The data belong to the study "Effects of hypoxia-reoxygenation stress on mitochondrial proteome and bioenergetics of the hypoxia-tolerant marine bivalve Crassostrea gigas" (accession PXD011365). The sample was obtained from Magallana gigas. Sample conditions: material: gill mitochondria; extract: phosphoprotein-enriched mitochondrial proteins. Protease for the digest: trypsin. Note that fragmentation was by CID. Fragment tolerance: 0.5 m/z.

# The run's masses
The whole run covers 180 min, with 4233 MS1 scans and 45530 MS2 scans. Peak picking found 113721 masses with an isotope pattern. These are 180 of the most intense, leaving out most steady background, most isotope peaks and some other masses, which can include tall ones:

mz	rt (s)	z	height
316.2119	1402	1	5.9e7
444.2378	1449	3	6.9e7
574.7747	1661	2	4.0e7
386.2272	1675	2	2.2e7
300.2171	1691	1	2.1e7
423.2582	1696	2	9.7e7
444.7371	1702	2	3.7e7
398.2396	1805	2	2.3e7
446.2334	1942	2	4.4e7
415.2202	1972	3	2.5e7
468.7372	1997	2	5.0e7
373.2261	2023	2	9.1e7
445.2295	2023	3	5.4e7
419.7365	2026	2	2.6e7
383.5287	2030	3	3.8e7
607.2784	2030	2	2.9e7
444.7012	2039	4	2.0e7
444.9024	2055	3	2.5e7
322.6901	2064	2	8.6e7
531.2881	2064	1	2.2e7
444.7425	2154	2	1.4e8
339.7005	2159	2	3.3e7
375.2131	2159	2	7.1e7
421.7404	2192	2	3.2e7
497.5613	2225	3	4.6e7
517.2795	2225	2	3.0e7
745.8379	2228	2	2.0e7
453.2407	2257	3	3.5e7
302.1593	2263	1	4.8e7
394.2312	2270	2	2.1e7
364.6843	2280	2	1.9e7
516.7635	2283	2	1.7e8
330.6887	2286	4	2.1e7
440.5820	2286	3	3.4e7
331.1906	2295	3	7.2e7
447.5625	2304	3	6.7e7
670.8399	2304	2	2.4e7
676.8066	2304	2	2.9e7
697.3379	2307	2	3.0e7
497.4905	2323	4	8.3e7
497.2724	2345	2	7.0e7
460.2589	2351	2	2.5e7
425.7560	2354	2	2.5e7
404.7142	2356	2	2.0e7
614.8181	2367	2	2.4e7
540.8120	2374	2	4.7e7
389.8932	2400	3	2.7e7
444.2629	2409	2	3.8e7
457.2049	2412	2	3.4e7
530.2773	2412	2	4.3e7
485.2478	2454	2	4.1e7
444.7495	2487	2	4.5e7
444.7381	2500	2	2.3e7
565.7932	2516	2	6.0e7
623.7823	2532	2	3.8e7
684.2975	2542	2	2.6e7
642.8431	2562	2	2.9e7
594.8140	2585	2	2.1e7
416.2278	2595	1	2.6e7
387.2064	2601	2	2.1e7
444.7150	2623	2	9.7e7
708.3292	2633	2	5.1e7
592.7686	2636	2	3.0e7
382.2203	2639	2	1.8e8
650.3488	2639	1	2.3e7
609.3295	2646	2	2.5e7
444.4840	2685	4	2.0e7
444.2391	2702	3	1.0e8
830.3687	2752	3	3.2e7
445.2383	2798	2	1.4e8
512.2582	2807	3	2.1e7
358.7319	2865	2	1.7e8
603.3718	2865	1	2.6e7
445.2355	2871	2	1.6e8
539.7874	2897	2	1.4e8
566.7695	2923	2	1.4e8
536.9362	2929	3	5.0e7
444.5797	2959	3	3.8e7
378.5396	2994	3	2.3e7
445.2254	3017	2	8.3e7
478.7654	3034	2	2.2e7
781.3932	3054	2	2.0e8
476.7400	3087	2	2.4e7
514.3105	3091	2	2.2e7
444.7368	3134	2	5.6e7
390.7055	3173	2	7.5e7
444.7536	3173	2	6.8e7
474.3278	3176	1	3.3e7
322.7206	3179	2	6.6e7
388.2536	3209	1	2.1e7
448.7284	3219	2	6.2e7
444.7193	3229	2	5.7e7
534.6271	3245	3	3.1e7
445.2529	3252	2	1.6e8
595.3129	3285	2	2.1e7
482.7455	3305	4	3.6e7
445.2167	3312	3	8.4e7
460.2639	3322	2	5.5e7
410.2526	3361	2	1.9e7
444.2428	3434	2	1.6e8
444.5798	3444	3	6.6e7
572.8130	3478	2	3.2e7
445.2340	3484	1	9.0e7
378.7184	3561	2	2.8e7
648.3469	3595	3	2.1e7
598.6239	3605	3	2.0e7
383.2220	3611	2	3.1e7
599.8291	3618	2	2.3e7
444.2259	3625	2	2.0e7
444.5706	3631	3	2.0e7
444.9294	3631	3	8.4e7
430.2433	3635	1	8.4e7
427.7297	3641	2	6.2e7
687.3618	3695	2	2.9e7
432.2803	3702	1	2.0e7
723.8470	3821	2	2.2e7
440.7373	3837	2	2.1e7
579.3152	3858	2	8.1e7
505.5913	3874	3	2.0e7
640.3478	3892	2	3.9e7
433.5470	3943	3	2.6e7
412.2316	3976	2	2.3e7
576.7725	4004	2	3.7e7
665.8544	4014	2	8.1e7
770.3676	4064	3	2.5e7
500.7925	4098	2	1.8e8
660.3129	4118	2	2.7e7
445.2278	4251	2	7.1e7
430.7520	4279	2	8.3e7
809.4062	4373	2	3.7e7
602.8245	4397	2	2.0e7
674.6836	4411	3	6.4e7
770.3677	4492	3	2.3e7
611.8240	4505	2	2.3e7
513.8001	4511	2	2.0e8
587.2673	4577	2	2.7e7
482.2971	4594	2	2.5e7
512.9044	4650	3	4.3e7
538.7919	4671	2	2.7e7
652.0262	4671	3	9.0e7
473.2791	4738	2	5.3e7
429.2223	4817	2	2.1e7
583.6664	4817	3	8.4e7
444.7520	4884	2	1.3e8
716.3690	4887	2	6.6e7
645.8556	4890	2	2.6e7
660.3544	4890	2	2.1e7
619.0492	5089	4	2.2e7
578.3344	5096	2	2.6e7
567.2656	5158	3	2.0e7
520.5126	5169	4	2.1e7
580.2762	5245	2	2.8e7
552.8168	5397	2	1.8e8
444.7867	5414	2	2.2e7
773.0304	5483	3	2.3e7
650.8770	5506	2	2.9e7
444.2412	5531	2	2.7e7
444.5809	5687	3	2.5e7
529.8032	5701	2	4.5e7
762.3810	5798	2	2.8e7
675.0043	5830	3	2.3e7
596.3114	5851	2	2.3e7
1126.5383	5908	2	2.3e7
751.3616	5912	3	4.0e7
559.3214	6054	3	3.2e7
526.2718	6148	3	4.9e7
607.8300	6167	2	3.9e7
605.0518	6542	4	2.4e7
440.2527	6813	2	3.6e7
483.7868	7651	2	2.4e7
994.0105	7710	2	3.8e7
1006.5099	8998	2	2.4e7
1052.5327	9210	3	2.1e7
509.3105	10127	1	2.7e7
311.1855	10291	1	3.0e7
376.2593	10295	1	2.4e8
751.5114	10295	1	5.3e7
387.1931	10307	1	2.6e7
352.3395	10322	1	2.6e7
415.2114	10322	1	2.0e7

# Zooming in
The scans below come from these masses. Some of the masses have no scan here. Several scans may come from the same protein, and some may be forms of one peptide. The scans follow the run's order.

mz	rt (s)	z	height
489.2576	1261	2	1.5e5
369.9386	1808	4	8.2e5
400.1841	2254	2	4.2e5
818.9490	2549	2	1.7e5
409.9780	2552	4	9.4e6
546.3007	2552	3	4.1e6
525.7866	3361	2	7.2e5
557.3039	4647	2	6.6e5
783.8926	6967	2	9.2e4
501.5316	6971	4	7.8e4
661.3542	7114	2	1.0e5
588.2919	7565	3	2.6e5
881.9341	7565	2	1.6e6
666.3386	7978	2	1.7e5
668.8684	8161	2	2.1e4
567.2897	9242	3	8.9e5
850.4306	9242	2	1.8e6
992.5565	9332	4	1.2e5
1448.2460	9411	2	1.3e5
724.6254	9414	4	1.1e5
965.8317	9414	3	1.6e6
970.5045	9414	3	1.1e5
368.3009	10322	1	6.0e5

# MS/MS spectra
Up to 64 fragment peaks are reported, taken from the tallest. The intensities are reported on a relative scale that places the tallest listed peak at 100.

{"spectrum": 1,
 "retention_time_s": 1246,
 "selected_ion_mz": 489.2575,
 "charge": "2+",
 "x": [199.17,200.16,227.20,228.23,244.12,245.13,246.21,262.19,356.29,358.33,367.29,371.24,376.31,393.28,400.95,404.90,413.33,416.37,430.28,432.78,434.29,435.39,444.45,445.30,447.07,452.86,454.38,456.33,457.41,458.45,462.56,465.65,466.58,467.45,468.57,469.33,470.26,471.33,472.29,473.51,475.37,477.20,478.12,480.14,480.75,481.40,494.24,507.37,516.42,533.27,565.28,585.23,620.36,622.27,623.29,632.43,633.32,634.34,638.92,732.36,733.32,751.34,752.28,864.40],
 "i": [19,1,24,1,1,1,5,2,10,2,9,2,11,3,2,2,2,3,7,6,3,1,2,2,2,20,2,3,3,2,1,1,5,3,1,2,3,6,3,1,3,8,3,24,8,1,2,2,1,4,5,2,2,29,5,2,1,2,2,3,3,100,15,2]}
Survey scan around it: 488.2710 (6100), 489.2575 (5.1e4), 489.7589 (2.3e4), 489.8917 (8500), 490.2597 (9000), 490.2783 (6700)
First choice: IIEGATM(ox)AR (99%)
From: Dihydrolipoamide acetyltransferase component of pyruvate dehydrogenase complex (A0A8W8IKB9, Magallana gigas)
Fragment assignments: a2 (199.17) | b2 (227.20) | y2 (246.21) | b3 (356.29) | y7-H2O^2 (367.29) | y7^2 (376.31) | y3 (393.28) | b4 (413.33) | y8^2 (432.78) | a5 (456.33) | y4-NH3 (477.20) | y4-NH3 isotope (478.12) | precursor-H2O^2 (480.14) | y4 (494.24) | y5 (565.28) | y6 (622.27) | y6 isotope (623.29) | b7 (732.36) | y7-H2O (733.32) | y7 (751.34) | y7 isotope (752.28)

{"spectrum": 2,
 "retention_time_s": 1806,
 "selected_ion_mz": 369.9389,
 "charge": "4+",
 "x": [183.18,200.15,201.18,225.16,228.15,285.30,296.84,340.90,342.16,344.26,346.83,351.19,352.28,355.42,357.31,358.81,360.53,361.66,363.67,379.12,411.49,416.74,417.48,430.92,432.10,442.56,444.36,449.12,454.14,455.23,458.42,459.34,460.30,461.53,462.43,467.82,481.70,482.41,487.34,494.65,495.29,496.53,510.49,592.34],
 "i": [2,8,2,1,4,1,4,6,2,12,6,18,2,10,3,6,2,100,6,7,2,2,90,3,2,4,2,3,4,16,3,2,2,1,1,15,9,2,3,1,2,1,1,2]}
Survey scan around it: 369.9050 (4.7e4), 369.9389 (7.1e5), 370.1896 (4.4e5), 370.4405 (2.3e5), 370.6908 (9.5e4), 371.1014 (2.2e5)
First choice: no confident match

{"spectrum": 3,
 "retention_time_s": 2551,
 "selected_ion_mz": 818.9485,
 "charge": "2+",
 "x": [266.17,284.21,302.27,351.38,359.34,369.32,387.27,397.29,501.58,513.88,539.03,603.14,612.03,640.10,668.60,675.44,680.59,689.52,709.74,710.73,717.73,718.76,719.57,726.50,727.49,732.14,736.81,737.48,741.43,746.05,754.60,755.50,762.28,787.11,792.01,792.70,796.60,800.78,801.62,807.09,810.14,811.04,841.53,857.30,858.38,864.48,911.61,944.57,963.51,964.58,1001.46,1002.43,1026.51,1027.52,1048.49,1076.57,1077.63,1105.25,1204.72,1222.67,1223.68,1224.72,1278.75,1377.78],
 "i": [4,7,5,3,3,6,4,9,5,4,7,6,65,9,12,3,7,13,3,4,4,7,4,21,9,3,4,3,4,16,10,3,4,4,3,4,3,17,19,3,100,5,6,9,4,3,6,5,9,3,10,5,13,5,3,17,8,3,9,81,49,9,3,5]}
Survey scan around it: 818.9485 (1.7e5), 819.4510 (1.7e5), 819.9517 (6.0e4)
First choice: EATIPVGKDHTEVIK (99%)
From: Dihydrolipoamide acetyltransferase component of pyruvate dehydrogenase complex (A0A8W8IKB9, Magallana gigas)
Fragment assignments: b3-H2O (284.21) | b3 (302.27) | y3 (359.34) | a4 (387.27) | b4-H2O (397.29) | y9^2 (513.88) | y11^2 (612.03) | b12^2 (640.10) | y12^2 or b7 (668.60) | b13^2 (689.52) | y6 (726.50) | y6 isotope (727.49) | y14^2 (754.60) | b8 (796.60) | precursor-H2O^2 (810.14) | y7 (841.53) | b9 (911.61) | y9 (1026.51) | y9 isotope (1027.52) | b10 (1048.49) | y11-H2O (1204.72) | y11 (1222.67) | y11 isotope (1223.68) | b12 (1278.75) | b13 (1377.78)

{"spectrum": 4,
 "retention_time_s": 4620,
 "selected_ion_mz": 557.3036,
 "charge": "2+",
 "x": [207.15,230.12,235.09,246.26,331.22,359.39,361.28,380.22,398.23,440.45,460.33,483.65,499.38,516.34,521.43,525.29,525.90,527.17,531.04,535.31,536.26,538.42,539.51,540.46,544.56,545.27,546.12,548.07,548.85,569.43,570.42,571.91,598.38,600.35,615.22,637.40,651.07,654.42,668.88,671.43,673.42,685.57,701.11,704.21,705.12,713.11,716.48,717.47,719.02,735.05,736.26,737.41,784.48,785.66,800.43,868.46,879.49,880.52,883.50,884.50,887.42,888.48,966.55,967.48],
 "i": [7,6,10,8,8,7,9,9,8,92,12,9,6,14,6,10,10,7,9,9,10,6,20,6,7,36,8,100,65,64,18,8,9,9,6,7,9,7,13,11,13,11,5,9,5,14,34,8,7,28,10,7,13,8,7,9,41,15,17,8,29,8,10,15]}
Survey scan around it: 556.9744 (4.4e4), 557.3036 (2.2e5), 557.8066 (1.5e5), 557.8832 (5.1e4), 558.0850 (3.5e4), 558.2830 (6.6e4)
First choice: FSYM(ox)PIIVK (99%)
From: Dihydrolipoamide acetyltransferase component of pyruvate dehydrogenase complex (A0A8W8IKB9, Magallana gigas)
Fragment assignments: a2 (207.15) | b2 (235.09) | y2 (246.26) | y3 (359.39) | b3-H2O (380.22) | b3 (398.23) | y7^2 (440.45) | b4-H2O (527.17) | b4 (545.27) | b4 isotope (546.12) | precursor-H2O^2 (548.07) | y5 (569.43) | y5 isotope (570.42) | y6 (716.48) | y6 isotope (717.47) | b7 (868.46) | y7 (879.49) | y7 isotope (880.52) | y8 (966.55) | b8 (967.48)

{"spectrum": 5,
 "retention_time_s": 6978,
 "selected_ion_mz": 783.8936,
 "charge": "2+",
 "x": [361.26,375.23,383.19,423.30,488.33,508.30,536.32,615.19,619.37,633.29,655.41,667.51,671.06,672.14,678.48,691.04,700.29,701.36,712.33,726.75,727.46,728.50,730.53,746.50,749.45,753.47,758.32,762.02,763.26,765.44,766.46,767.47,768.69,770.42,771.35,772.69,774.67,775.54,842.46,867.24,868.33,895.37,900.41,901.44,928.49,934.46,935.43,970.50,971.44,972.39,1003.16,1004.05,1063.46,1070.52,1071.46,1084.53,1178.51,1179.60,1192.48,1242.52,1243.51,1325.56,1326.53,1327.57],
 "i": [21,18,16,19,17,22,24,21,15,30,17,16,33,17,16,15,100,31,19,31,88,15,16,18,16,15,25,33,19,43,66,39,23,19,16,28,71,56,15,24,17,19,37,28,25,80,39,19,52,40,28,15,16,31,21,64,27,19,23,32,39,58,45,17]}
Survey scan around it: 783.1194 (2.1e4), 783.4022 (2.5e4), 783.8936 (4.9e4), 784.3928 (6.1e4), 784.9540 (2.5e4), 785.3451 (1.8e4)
First choice: IQFDEFSPDITVR (99%)
From: Sodium-coupled monocarboxylate transporter 1 (A0A8W8P6Z3, Magallana gigas)
Fragment assignments: a3 (361.26) | y3 (375.23) | y4 (488.33) | b5-H2O (615.19) | b5 (633.29) | y6 (700.29) | y6 isotope (701.36) | y12^2 (727.46) | y7-NH3 (770.42) | precursor-H2O^2 (774.67) | b7 (867.24) | b7 isotope (868.33) | y8 (934.46) | y8 isotope (935.43) | y9 (1063.46) | y10 (1178.51) | y10 isotope (1179.60) | b10 (1192.48) | y11 (1325.56) | y11 isotope (1326.53)

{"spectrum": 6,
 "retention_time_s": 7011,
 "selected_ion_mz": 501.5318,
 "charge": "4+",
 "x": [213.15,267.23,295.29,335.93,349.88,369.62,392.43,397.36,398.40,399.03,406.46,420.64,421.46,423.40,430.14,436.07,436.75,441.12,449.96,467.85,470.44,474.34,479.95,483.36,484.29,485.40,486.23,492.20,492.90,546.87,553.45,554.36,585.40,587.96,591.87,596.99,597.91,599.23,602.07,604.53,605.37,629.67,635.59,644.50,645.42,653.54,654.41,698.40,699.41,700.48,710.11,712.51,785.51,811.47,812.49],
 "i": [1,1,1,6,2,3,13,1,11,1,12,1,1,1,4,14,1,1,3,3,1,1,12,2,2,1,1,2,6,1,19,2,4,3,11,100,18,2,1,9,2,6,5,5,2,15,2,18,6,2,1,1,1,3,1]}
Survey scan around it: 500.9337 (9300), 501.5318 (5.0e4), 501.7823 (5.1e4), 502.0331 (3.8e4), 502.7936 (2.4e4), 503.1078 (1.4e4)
First choice: VLKEDILSFIKDQETPK (99%)
From: Dihydrolipoamide acetyltransferase component of pyruvate dehydrogenase complex (A0A8W8IKB9, Magallana gigas)
Fragment assignments: b6^2 (349.88) | y10-H2O^3 (392.43) | y10^3 (398.40) | b7^2 (406.46) | y11^3 (436.07) | b8^2 (449.96) | y8^2 (479.95) | y9^2 (553.45) | b5 (585.40) | y15-H2O^3 (591.87) | y10^2 (596.99) | y11^2 (653.54) | b6 (698.40) | b7 (811.47) | b7 isotope (812.49)

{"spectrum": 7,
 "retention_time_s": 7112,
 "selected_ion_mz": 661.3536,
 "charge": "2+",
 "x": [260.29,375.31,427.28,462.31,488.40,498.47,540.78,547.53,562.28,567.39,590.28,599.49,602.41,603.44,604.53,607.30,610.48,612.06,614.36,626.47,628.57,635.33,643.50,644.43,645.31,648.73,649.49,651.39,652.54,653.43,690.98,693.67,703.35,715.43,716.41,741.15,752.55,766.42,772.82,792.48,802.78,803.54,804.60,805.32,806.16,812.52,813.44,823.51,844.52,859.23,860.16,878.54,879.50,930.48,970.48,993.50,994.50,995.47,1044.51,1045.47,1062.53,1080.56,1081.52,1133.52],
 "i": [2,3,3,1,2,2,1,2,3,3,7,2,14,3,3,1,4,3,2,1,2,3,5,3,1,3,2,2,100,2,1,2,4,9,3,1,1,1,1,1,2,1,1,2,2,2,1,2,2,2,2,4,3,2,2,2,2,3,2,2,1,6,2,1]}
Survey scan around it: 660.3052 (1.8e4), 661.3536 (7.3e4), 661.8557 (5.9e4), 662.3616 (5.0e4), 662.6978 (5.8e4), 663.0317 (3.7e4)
First choice: QLSDYINLDIK (99%)
From: GPI transamidase component PIG-S (A0A8W8IQ94, Magallana gigas)
Fragment assignments: y2 (260.29) | y3 (375.31) | b4-NH3 (427.28) | y4 (488.40) | b5-NH3 (590.28) | y5 (602.41) | y5 isotope (603.44) | precursor-H2O^2 (652.54) | b6-NH3 (703.35) | y6 (715.43) | y6 isotope (716.41) | y7 (878.54) | y7 isotope (879.50) | b8-NH3 (930.48) | y8 (993.50) | b9-H2O (1044.51) | y9 (1080.56) | y9 isotope (1081.52)

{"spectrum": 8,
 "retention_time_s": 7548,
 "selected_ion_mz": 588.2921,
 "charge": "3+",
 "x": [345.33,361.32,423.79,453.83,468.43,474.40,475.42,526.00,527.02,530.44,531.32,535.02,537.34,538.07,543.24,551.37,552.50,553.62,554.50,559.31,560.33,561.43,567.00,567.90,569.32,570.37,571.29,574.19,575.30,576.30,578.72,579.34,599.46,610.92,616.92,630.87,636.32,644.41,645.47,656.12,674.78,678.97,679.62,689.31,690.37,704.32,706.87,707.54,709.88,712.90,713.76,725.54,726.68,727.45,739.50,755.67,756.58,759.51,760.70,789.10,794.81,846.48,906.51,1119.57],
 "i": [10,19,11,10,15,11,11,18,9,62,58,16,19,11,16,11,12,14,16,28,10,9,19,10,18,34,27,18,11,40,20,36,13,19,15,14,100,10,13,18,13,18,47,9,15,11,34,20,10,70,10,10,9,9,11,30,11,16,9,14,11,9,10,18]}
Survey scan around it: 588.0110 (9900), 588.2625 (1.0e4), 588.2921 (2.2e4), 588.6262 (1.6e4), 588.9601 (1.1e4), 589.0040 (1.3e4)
First choice: GDIEQFNLSDIGEGIR (99%)
From: Dihydrolipoamide acetyltransferase component of pyruvate dehydrogenase complex (A0A8W8IKB9, Magallana gigas)
Fragment assignments: y3 (345.33) | y8^2 (423.79) | y4 (474.40) | y10^2 (537.34) | b5 (543.24) | y11^2 (610.92) | b11^2 (616.92) | b12-H2O^2 (636.32) | y6 (644.41) | b12^2 (645.47) | y12^2 (674.78) | b6 (690.37) | b13^2 (709.88) | y13^2 (739.50) | y7 (759.51) | y7 isotope (760.70) | b15^2 (794.81) | y8 (846.48) | b10 (1119.57)

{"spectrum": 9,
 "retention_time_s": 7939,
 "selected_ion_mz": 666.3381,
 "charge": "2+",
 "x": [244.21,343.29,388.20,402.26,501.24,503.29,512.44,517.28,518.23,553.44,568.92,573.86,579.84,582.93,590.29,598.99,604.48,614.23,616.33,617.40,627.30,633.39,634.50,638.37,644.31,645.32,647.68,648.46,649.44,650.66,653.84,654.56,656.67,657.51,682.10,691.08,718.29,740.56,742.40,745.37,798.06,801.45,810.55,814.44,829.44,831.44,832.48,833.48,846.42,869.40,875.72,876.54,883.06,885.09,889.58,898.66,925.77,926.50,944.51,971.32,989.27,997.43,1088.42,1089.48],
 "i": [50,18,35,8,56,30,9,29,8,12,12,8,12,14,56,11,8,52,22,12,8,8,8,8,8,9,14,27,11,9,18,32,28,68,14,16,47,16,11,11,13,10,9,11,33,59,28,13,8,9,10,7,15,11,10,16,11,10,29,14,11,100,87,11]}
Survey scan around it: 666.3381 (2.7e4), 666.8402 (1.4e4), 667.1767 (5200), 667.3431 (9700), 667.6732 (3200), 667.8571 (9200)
First choice: (ac)-MDVILQSC(cam)VPK (99%)
From: Palmitoyltransferase (A0A8W8LIQ8, Magallana gigas)
Fragment assignments: y2 (244.21) | y3 (343.29) | b3 (388.20) | b4 (501.24) | y4 (503.29) | y10^2 (579.84) | y5 (590.29) | b5 (614.23) | precursor-H2O^2 (657.51) | y6 (718.29) | b6 (742.40) | a7 (801.45) | y7-NH3 (814.44) | b7 (829.44) | y7 (831.44) | y7 isotope (832.48) | y8-H2O (926.50) | y8 (944.51) | b9 (1088.42) | b9 isotope (1089.48)

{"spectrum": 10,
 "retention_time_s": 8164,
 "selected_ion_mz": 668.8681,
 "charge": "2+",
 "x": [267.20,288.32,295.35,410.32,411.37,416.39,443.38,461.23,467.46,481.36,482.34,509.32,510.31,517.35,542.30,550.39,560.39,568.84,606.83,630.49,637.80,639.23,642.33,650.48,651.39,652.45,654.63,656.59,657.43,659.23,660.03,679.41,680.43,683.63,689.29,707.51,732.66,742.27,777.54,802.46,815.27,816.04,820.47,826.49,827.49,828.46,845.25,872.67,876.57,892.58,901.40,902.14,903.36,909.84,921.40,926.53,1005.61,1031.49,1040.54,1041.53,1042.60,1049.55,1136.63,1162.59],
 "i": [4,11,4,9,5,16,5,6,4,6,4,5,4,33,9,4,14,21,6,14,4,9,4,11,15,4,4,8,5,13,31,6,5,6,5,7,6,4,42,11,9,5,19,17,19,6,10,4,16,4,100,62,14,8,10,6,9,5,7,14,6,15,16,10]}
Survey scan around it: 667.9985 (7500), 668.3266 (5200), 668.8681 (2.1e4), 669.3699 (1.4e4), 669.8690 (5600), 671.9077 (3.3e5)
First choice: TVMEVFLTQLR (99%)
From: GPI transamidase component PIG-S (A0A8W8IQ94, Magallana gigas)
Fragment assignments: y2 (288.32) | y3 (416.39) | b4-H2O (443.38) | b4 (461.23) | y4 (517.35) | b5-H2O (542.30) | b5 (560.39) | y9^2 (568.84) | y5 (630.49) | precursor-H2O^2 (660.03) | a6 (679.41) | b6-H2O (689.29) | b6 (707.51) | y6 (777.54) | b7-H2O (802.46) | b7 (820.47) | y7 (876.57) | b8 (921.40) | y8 (1005.61) | b9-H2O (1031.49) | b9 (1049.55) | y9 (1136.63) | b10 (1162.59)

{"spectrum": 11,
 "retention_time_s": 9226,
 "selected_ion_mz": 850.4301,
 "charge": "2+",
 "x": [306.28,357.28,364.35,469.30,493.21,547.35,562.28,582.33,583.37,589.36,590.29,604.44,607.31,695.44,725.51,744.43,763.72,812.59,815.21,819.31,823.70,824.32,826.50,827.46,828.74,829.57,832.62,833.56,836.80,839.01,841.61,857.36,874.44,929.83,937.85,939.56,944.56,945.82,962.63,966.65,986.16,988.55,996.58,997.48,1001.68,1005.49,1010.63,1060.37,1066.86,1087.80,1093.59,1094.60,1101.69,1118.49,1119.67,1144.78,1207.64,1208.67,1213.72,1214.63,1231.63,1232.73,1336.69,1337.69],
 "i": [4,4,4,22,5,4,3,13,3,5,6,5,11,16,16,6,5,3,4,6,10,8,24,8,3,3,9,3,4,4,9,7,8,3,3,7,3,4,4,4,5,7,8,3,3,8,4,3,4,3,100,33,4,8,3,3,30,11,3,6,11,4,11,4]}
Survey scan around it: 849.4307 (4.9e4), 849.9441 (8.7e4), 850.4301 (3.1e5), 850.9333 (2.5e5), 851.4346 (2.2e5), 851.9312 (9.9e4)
First choice: SYLENPGLMLLYMR (99%)
From: Dihydrolipoamide acetyltransferase component of pyruvate dehydrogenase complex (A0A8W8IKB9, Magallana gigas)
Fragment assignments: y2 (306.28) | b3 (364.35) | y3 (469.30) | b4 (493.21) | y9^2 (547.35) | y4 (582.33) | y4 isotope (583.37) | b5-H2O (589.36) | b5-NH3 (590.29) | y10^2 (604.44) | b5 (607.31) | y5 (695.44) | y12^2 (725.51) | b7-NH3 (744.43) | y6 (826.50) | y6 isotope (827.46) | precursor-H2O^2 (841.61) | b8-NH3 (857.36) | b8 (874.44) | y7 (939.56) | b9-NH3 (988.55) | y8 (996.58) | y8 isotope (997.48) | b9 (1005.49) | y9 (1093.59) | y9 isotope (1094.60) | b10 (1118.49) | b10 isotope (1119.67) | y10 (1207.64) | y10 isotope (1208.67) | b11-H2O (1213.72) | b11-NH3 (1214.63) | b11 (1231.63) | b11 isotope (1232.73) | y11 (1336.69) | y11 isotope (1337.69)

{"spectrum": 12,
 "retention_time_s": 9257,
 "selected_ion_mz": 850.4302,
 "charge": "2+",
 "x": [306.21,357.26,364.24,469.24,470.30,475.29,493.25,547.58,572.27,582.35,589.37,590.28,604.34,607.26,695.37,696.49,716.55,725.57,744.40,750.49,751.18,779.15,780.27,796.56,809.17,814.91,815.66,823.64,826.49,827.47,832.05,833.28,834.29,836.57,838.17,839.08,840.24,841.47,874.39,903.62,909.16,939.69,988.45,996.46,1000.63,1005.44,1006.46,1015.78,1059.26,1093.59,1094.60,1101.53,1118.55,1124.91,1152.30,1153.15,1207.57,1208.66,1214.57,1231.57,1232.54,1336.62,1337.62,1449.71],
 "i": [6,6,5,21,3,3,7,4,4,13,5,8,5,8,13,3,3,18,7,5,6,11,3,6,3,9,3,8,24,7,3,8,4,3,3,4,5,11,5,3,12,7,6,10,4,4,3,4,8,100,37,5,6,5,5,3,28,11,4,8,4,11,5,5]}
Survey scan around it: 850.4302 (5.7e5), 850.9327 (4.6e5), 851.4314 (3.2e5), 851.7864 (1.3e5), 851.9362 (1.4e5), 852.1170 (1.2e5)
Same precursor as scan 11. Shared peaks include scan 11's y5, y6, y8, y9, y10, y10^2, y11 and y12^2.
First choice: SYLENPGLMLLYMR (99%)
From: Dihydrolipoamide acetyltransferase component of pyruvate dehydrogenase complex (A0A8W8IKB9, Magallana gigas)
Fragment assignments: y2 (306.21) | b3 (364.24) | y3 (469.24) | b4-H2O (475.29) | b4 (493.25) | y4 (582.35) | b5-H2O (589.37) | b5-NH3 (590.28) | y10^2 (604.34) | b5 (607.26) | y5 (695.37) | y5 isotope (696.49) | y12^2 (725.57) | b7-NH3 (744.40) | y6 (826.49) | y6 isotope (827.47) | precursor-H2O^2 (841.47) | b8 (874.39) | b9-NH3 (988.45) | y8 (996.46) | b9 (1005.44) | y9 (1093.59) | y9 isotope (1094.60) | b10-NH3 (1101.53) | b10 (1118.55) | y10 (1207.57) | y10 isotope (1208.66) | b11-NH3 (1214.57) | b11 (1231.57) | b11 isotope (1232.54) | y11 (1336.62) | y11 isotope (1337.62) | y12 (1449.71)

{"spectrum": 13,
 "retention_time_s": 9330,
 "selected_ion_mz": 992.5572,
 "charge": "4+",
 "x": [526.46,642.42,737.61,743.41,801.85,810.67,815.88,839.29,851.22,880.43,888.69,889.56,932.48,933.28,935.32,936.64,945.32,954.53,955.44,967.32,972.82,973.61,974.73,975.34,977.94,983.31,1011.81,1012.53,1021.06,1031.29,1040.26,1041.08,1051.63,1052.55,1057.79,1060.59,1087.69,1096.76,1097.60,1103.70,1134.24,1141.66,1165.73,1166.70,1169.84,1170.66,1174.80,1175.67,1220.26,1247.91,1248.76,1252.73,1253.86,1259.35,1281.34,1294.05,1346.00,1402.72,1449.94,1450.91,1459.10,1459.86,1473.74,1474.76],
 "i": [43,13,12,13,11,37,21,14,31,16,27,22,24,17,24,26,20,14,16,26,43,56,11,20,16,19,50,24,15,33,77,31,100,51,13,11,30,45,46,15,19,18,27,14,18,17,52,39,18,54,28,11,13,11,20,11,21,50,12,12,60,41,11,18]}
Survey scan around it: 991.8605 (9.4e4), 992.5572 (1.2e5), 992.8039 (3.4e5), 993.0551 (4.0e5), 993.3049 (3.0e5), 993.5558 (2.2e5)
First choice: LTNAELTGGTFSLSNIGVIGGTYARPVILPPEVAIGALGK (90%)
From: Dihydrolipoamide acetyltransferase component of pyruvate dehydrogenase complex (A0A8W8IKB9, Magallana gigas)
Fragment assignments: y11^2 (526.46) | b6 (642.42) | y15^2 (737.61) | b7 (743.41) | y17^2 (851.22) | y10-H2O (936.64) | y10 (954.53) | b20^2 (973.61) | y19^2 (983.31) | y20^2 (1011.81) | y21^2 (1040.26) | y11 (1051.63) | y22^2 (1096.76) | b23^2 (1134.24) | b24^2 (1169.84) | y24^2 (1174.80) | b25^2 (1247.91) | b27^2 (1346.00) | b28^2 (1402.72) | b29-H2O^2 (1449.94) | b29^2 (1459.10) | y15 (1473.74)

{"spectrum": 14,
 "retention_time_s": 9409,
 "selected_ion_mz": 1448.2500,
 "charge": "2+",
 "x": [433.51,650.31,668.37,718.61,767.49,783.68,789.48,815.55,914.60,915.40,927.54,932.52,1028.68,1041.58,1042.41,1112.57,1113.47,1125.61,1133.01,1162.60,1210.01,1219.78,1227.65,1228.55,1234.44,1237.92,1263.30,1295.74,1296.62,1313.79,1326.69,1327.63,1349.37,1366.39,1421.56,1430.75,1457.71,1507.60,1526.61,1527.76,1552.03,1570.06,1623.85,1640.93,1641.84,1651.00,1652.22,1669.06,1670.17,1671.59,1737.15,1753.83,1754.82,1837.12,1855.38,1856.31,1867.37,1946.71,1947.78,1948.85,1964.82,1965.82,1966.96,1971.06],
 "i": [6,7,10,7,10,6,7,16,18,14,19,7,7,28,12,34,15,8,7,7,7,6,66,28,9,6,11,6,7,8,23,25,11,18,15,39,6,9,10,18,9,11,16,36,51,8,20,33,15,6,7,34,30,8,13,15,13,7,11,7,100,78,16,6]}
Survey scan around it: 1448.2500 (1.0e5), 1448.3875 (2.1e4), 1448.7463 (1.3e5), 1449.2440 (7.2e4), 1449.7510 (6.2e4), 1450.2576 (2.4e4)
First choice: AVSLALTEFPILNSIVDANC(cam)ENITYK (90%)
From: Dihydrolipoamide acetyltransferase component of pyruvate dehydrogenase complex (A0A8W8IKB9, Magallana gigas)
Fragment assignments: y6 or b8-H2O (767.49) | b9-H2O (914.60) | b9-H2O isotope (915.40) | y7 (927.54) | b9 (932.52) | y8 (1041.58) | y8 isotope (1042.41) | y9 (1112.57) | y9 isotope (1113.47) | y10 (1227.65) | y10 isotope (1228.55) | b12-H2O (1237.92) | y22^2 (1263.30) | y11 (1326.69) | b15-H2O (1552.03) | b15 (1570.06) | y14-NH3 (1623.85) | y14 (1640.93) | b16-H2O (1651.00) | b16 (1669.06) | b16 isotope (1670.17) | y15 (1753.83) | y15 isotope (1754.82) | b18-H2O (1837.12)

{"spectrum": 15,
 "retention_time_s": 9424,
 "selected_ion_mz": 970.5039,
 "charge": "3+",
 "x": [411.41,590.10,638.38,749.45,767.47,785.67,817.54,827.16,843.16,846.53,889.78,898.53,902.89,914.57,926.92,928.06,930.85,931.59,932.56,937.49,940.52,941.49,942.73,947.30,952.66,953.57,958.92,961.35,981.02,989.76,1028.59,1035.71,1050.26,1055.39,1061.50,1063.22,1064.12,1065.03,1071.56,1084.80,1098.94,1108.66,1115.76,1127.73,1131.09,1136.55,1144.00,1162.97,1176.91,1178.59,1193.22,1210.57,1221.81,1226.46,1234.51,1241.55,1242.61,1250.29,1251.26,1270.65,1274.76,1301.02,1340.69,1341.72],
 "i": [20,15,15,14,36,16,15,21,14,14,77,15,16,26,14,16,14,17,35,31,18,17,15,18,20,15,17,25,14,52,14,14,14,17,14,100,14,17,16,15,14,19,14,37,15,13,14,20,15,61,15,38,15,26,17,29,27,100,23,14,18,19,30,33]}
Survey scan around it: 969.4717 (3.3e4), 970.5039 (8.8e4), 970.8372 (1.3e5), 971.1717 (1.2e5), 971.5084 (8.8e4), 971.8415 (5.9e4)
First choice: AVSLALTEFPILNSIVDANC(pam)ENITYK (40%); or anything else (60%)
From: Dihydrolipoamide acetyltransferase component of pyruvate dehydrogenase complex (A0A8W8IKB9, Magallana gigas), if the peptide is right
Fragment assignments: y3 (411.41) | y5 (638.38) | y6-H2O (749.45) | y6 (767.47) | b15^2 (785.67) | b9-H2O (914.57) | b18^2 (928.06) | b9 (932.56) | y17^2 (989.76) | y18^2 (1063.22) | y19^2 (1127.73) | b21^2 (1136.55) | y10 (1241.55) | y10 isotope (1242.61) | b23^2 (1250.29) | b24^2 (1301.02) | y11 (1340.69)

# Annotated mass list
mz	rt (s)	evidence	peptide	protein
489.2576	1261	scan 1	IIEGATM(ox)AR	Dihydrolipoamide acetyltransferase component of pyruvate dehydrogenase complex (A0A8W8IKB9)
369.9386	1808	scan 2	unlabelled	-
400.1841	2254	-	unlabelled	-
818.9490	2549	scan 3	EATIPVGKDHTEVIK	Dihydrolipoamide acetyltransferase component of pyruvate dehydrogenase complex (A0A8W8IKB9)
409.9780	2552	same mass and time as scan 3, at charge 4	EATIPVGKDHTEVIK	Dihydrolipoamide acetyltransferase component of pyruvate dehydrogenase complex (A0A8W8IKB9)
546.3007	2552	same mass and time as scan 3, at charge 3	EATIPVGKDHTEVIK	Dihydrolipoamide acetyltransferase component of pyruvate dehydrogenase complex (A0A8W8IKB9)
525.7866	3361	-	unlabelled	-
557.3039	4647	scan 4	FSYM(ox)PIIVK	Dihydrolipoamide acetyltransferase component of pyruvate dehydrogenase complex (A0A8W8IKB9)
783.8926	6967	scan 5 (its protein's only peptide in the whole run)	IQFDEFSPDITVR	Sodium-coupled monocarboxylate transporter 1 (A0A8W8P6Z3) (rests on one peptide)
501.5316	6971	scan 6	VLKEDILSFIKDQETPK	Dihydrolipoamide acetyltransferase component of pyruvate dehydrogenase complex (A0A8W8IKB9)
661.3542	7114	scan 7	QLSDYINLDIK	GPI transamidase component PIG-S (A0A8W8IQ94)
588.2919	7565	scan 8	GDIEQFNLSDIGEGIR	Dihydrolipoamide acetyltransferase component of pyruvate dehydrogenase complex (A0A8W8IKB9)
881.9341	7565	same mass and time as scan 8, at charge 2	GDIEQFNLSDIGEGIR	Dihydrolipoamide acetyltransferase component of pyruvate dehydrogenase complex (A0A8W8IKB9)
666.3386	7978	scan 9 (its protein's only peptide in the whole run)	(ac)-MDVILQSC(cam)VPK	Palmitoyltransferase (A0A8W8LIQ8) (rests on one peptide)
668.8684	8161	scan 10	TVMEVFLTQLR	GPI transamidase component PIG-S (A0A8W8IQ94)
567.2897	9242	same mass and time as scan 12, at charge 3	SYLENPGLMLLYMR	Dihydrolipoamide acetyltransferase component of pyruvate dehydrogenase complex (A0A8W8IKB9)
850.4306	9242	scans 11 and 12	SYLENPGLMLLYMR	Dihydrolipoamide acetyltransferase component of pyruvate dehydrogenase complex (A0A8W8IKB9)
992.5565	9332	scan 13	LTNAELTGGTFSLSNIGVIGGTYARPVILPPEVAIGALGK	Dihydrolipoamide acetyltransferase component of pyruvate dehydrogenase complex (A0A8W8IKB9)
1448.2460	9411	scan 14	AVSLALTEFPILNSIVDANC(cam)ENITYK	Dihydrolipoamide acetyltransferase component of pyruvate dehydrogenase complex (A0A8W8IKB9)
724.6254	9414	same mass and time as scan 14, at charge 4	AVSLALTEFPILNSIVDANC(cam)ENITYK	Dihydrolipoamide acetyltransferase component of pyruvate dehydrogenase complex (A0A8W8IKB9)
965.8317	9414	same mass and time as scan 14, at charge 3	AVSLALTEFPILNSIVDANC(cam)ENITYK	Dihydrolipoamide acetyltransferase component of pyruvate dehydrogenase complex (A0A8W8IKB9)
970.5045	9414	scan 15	AVSLALTEFPILNSIVDANC(pam)ENITYK (only a guess)	Dihydrolipoamide acetyltransferase component of pyruvate dehydrogenase complex (A0A8W8IKB9), if the peptide is right
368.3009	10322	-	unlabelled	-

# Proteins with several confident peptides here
- Scans 1, 3, 4, 6, 8, 11, 12, 13 and 14: 8 peptides of Dihydrolipoamide acetyltransferase component of pyruvate dehydrogenase complex (A0A8W8IKB9, Magallana gigas). These scans cover residues 58-73, 200-216, 250-264, 312-346, 393-432, 461-469 and 476-489 of its 489 residues. Scan 15 may belong here too.
- Scans 7 and 10: 2 peptides of GPI transamidase component PIG-S (A0A8W8IQ94, Magallana gigas). These scans cover residues 255-265 and 376-386 of its 546 residues.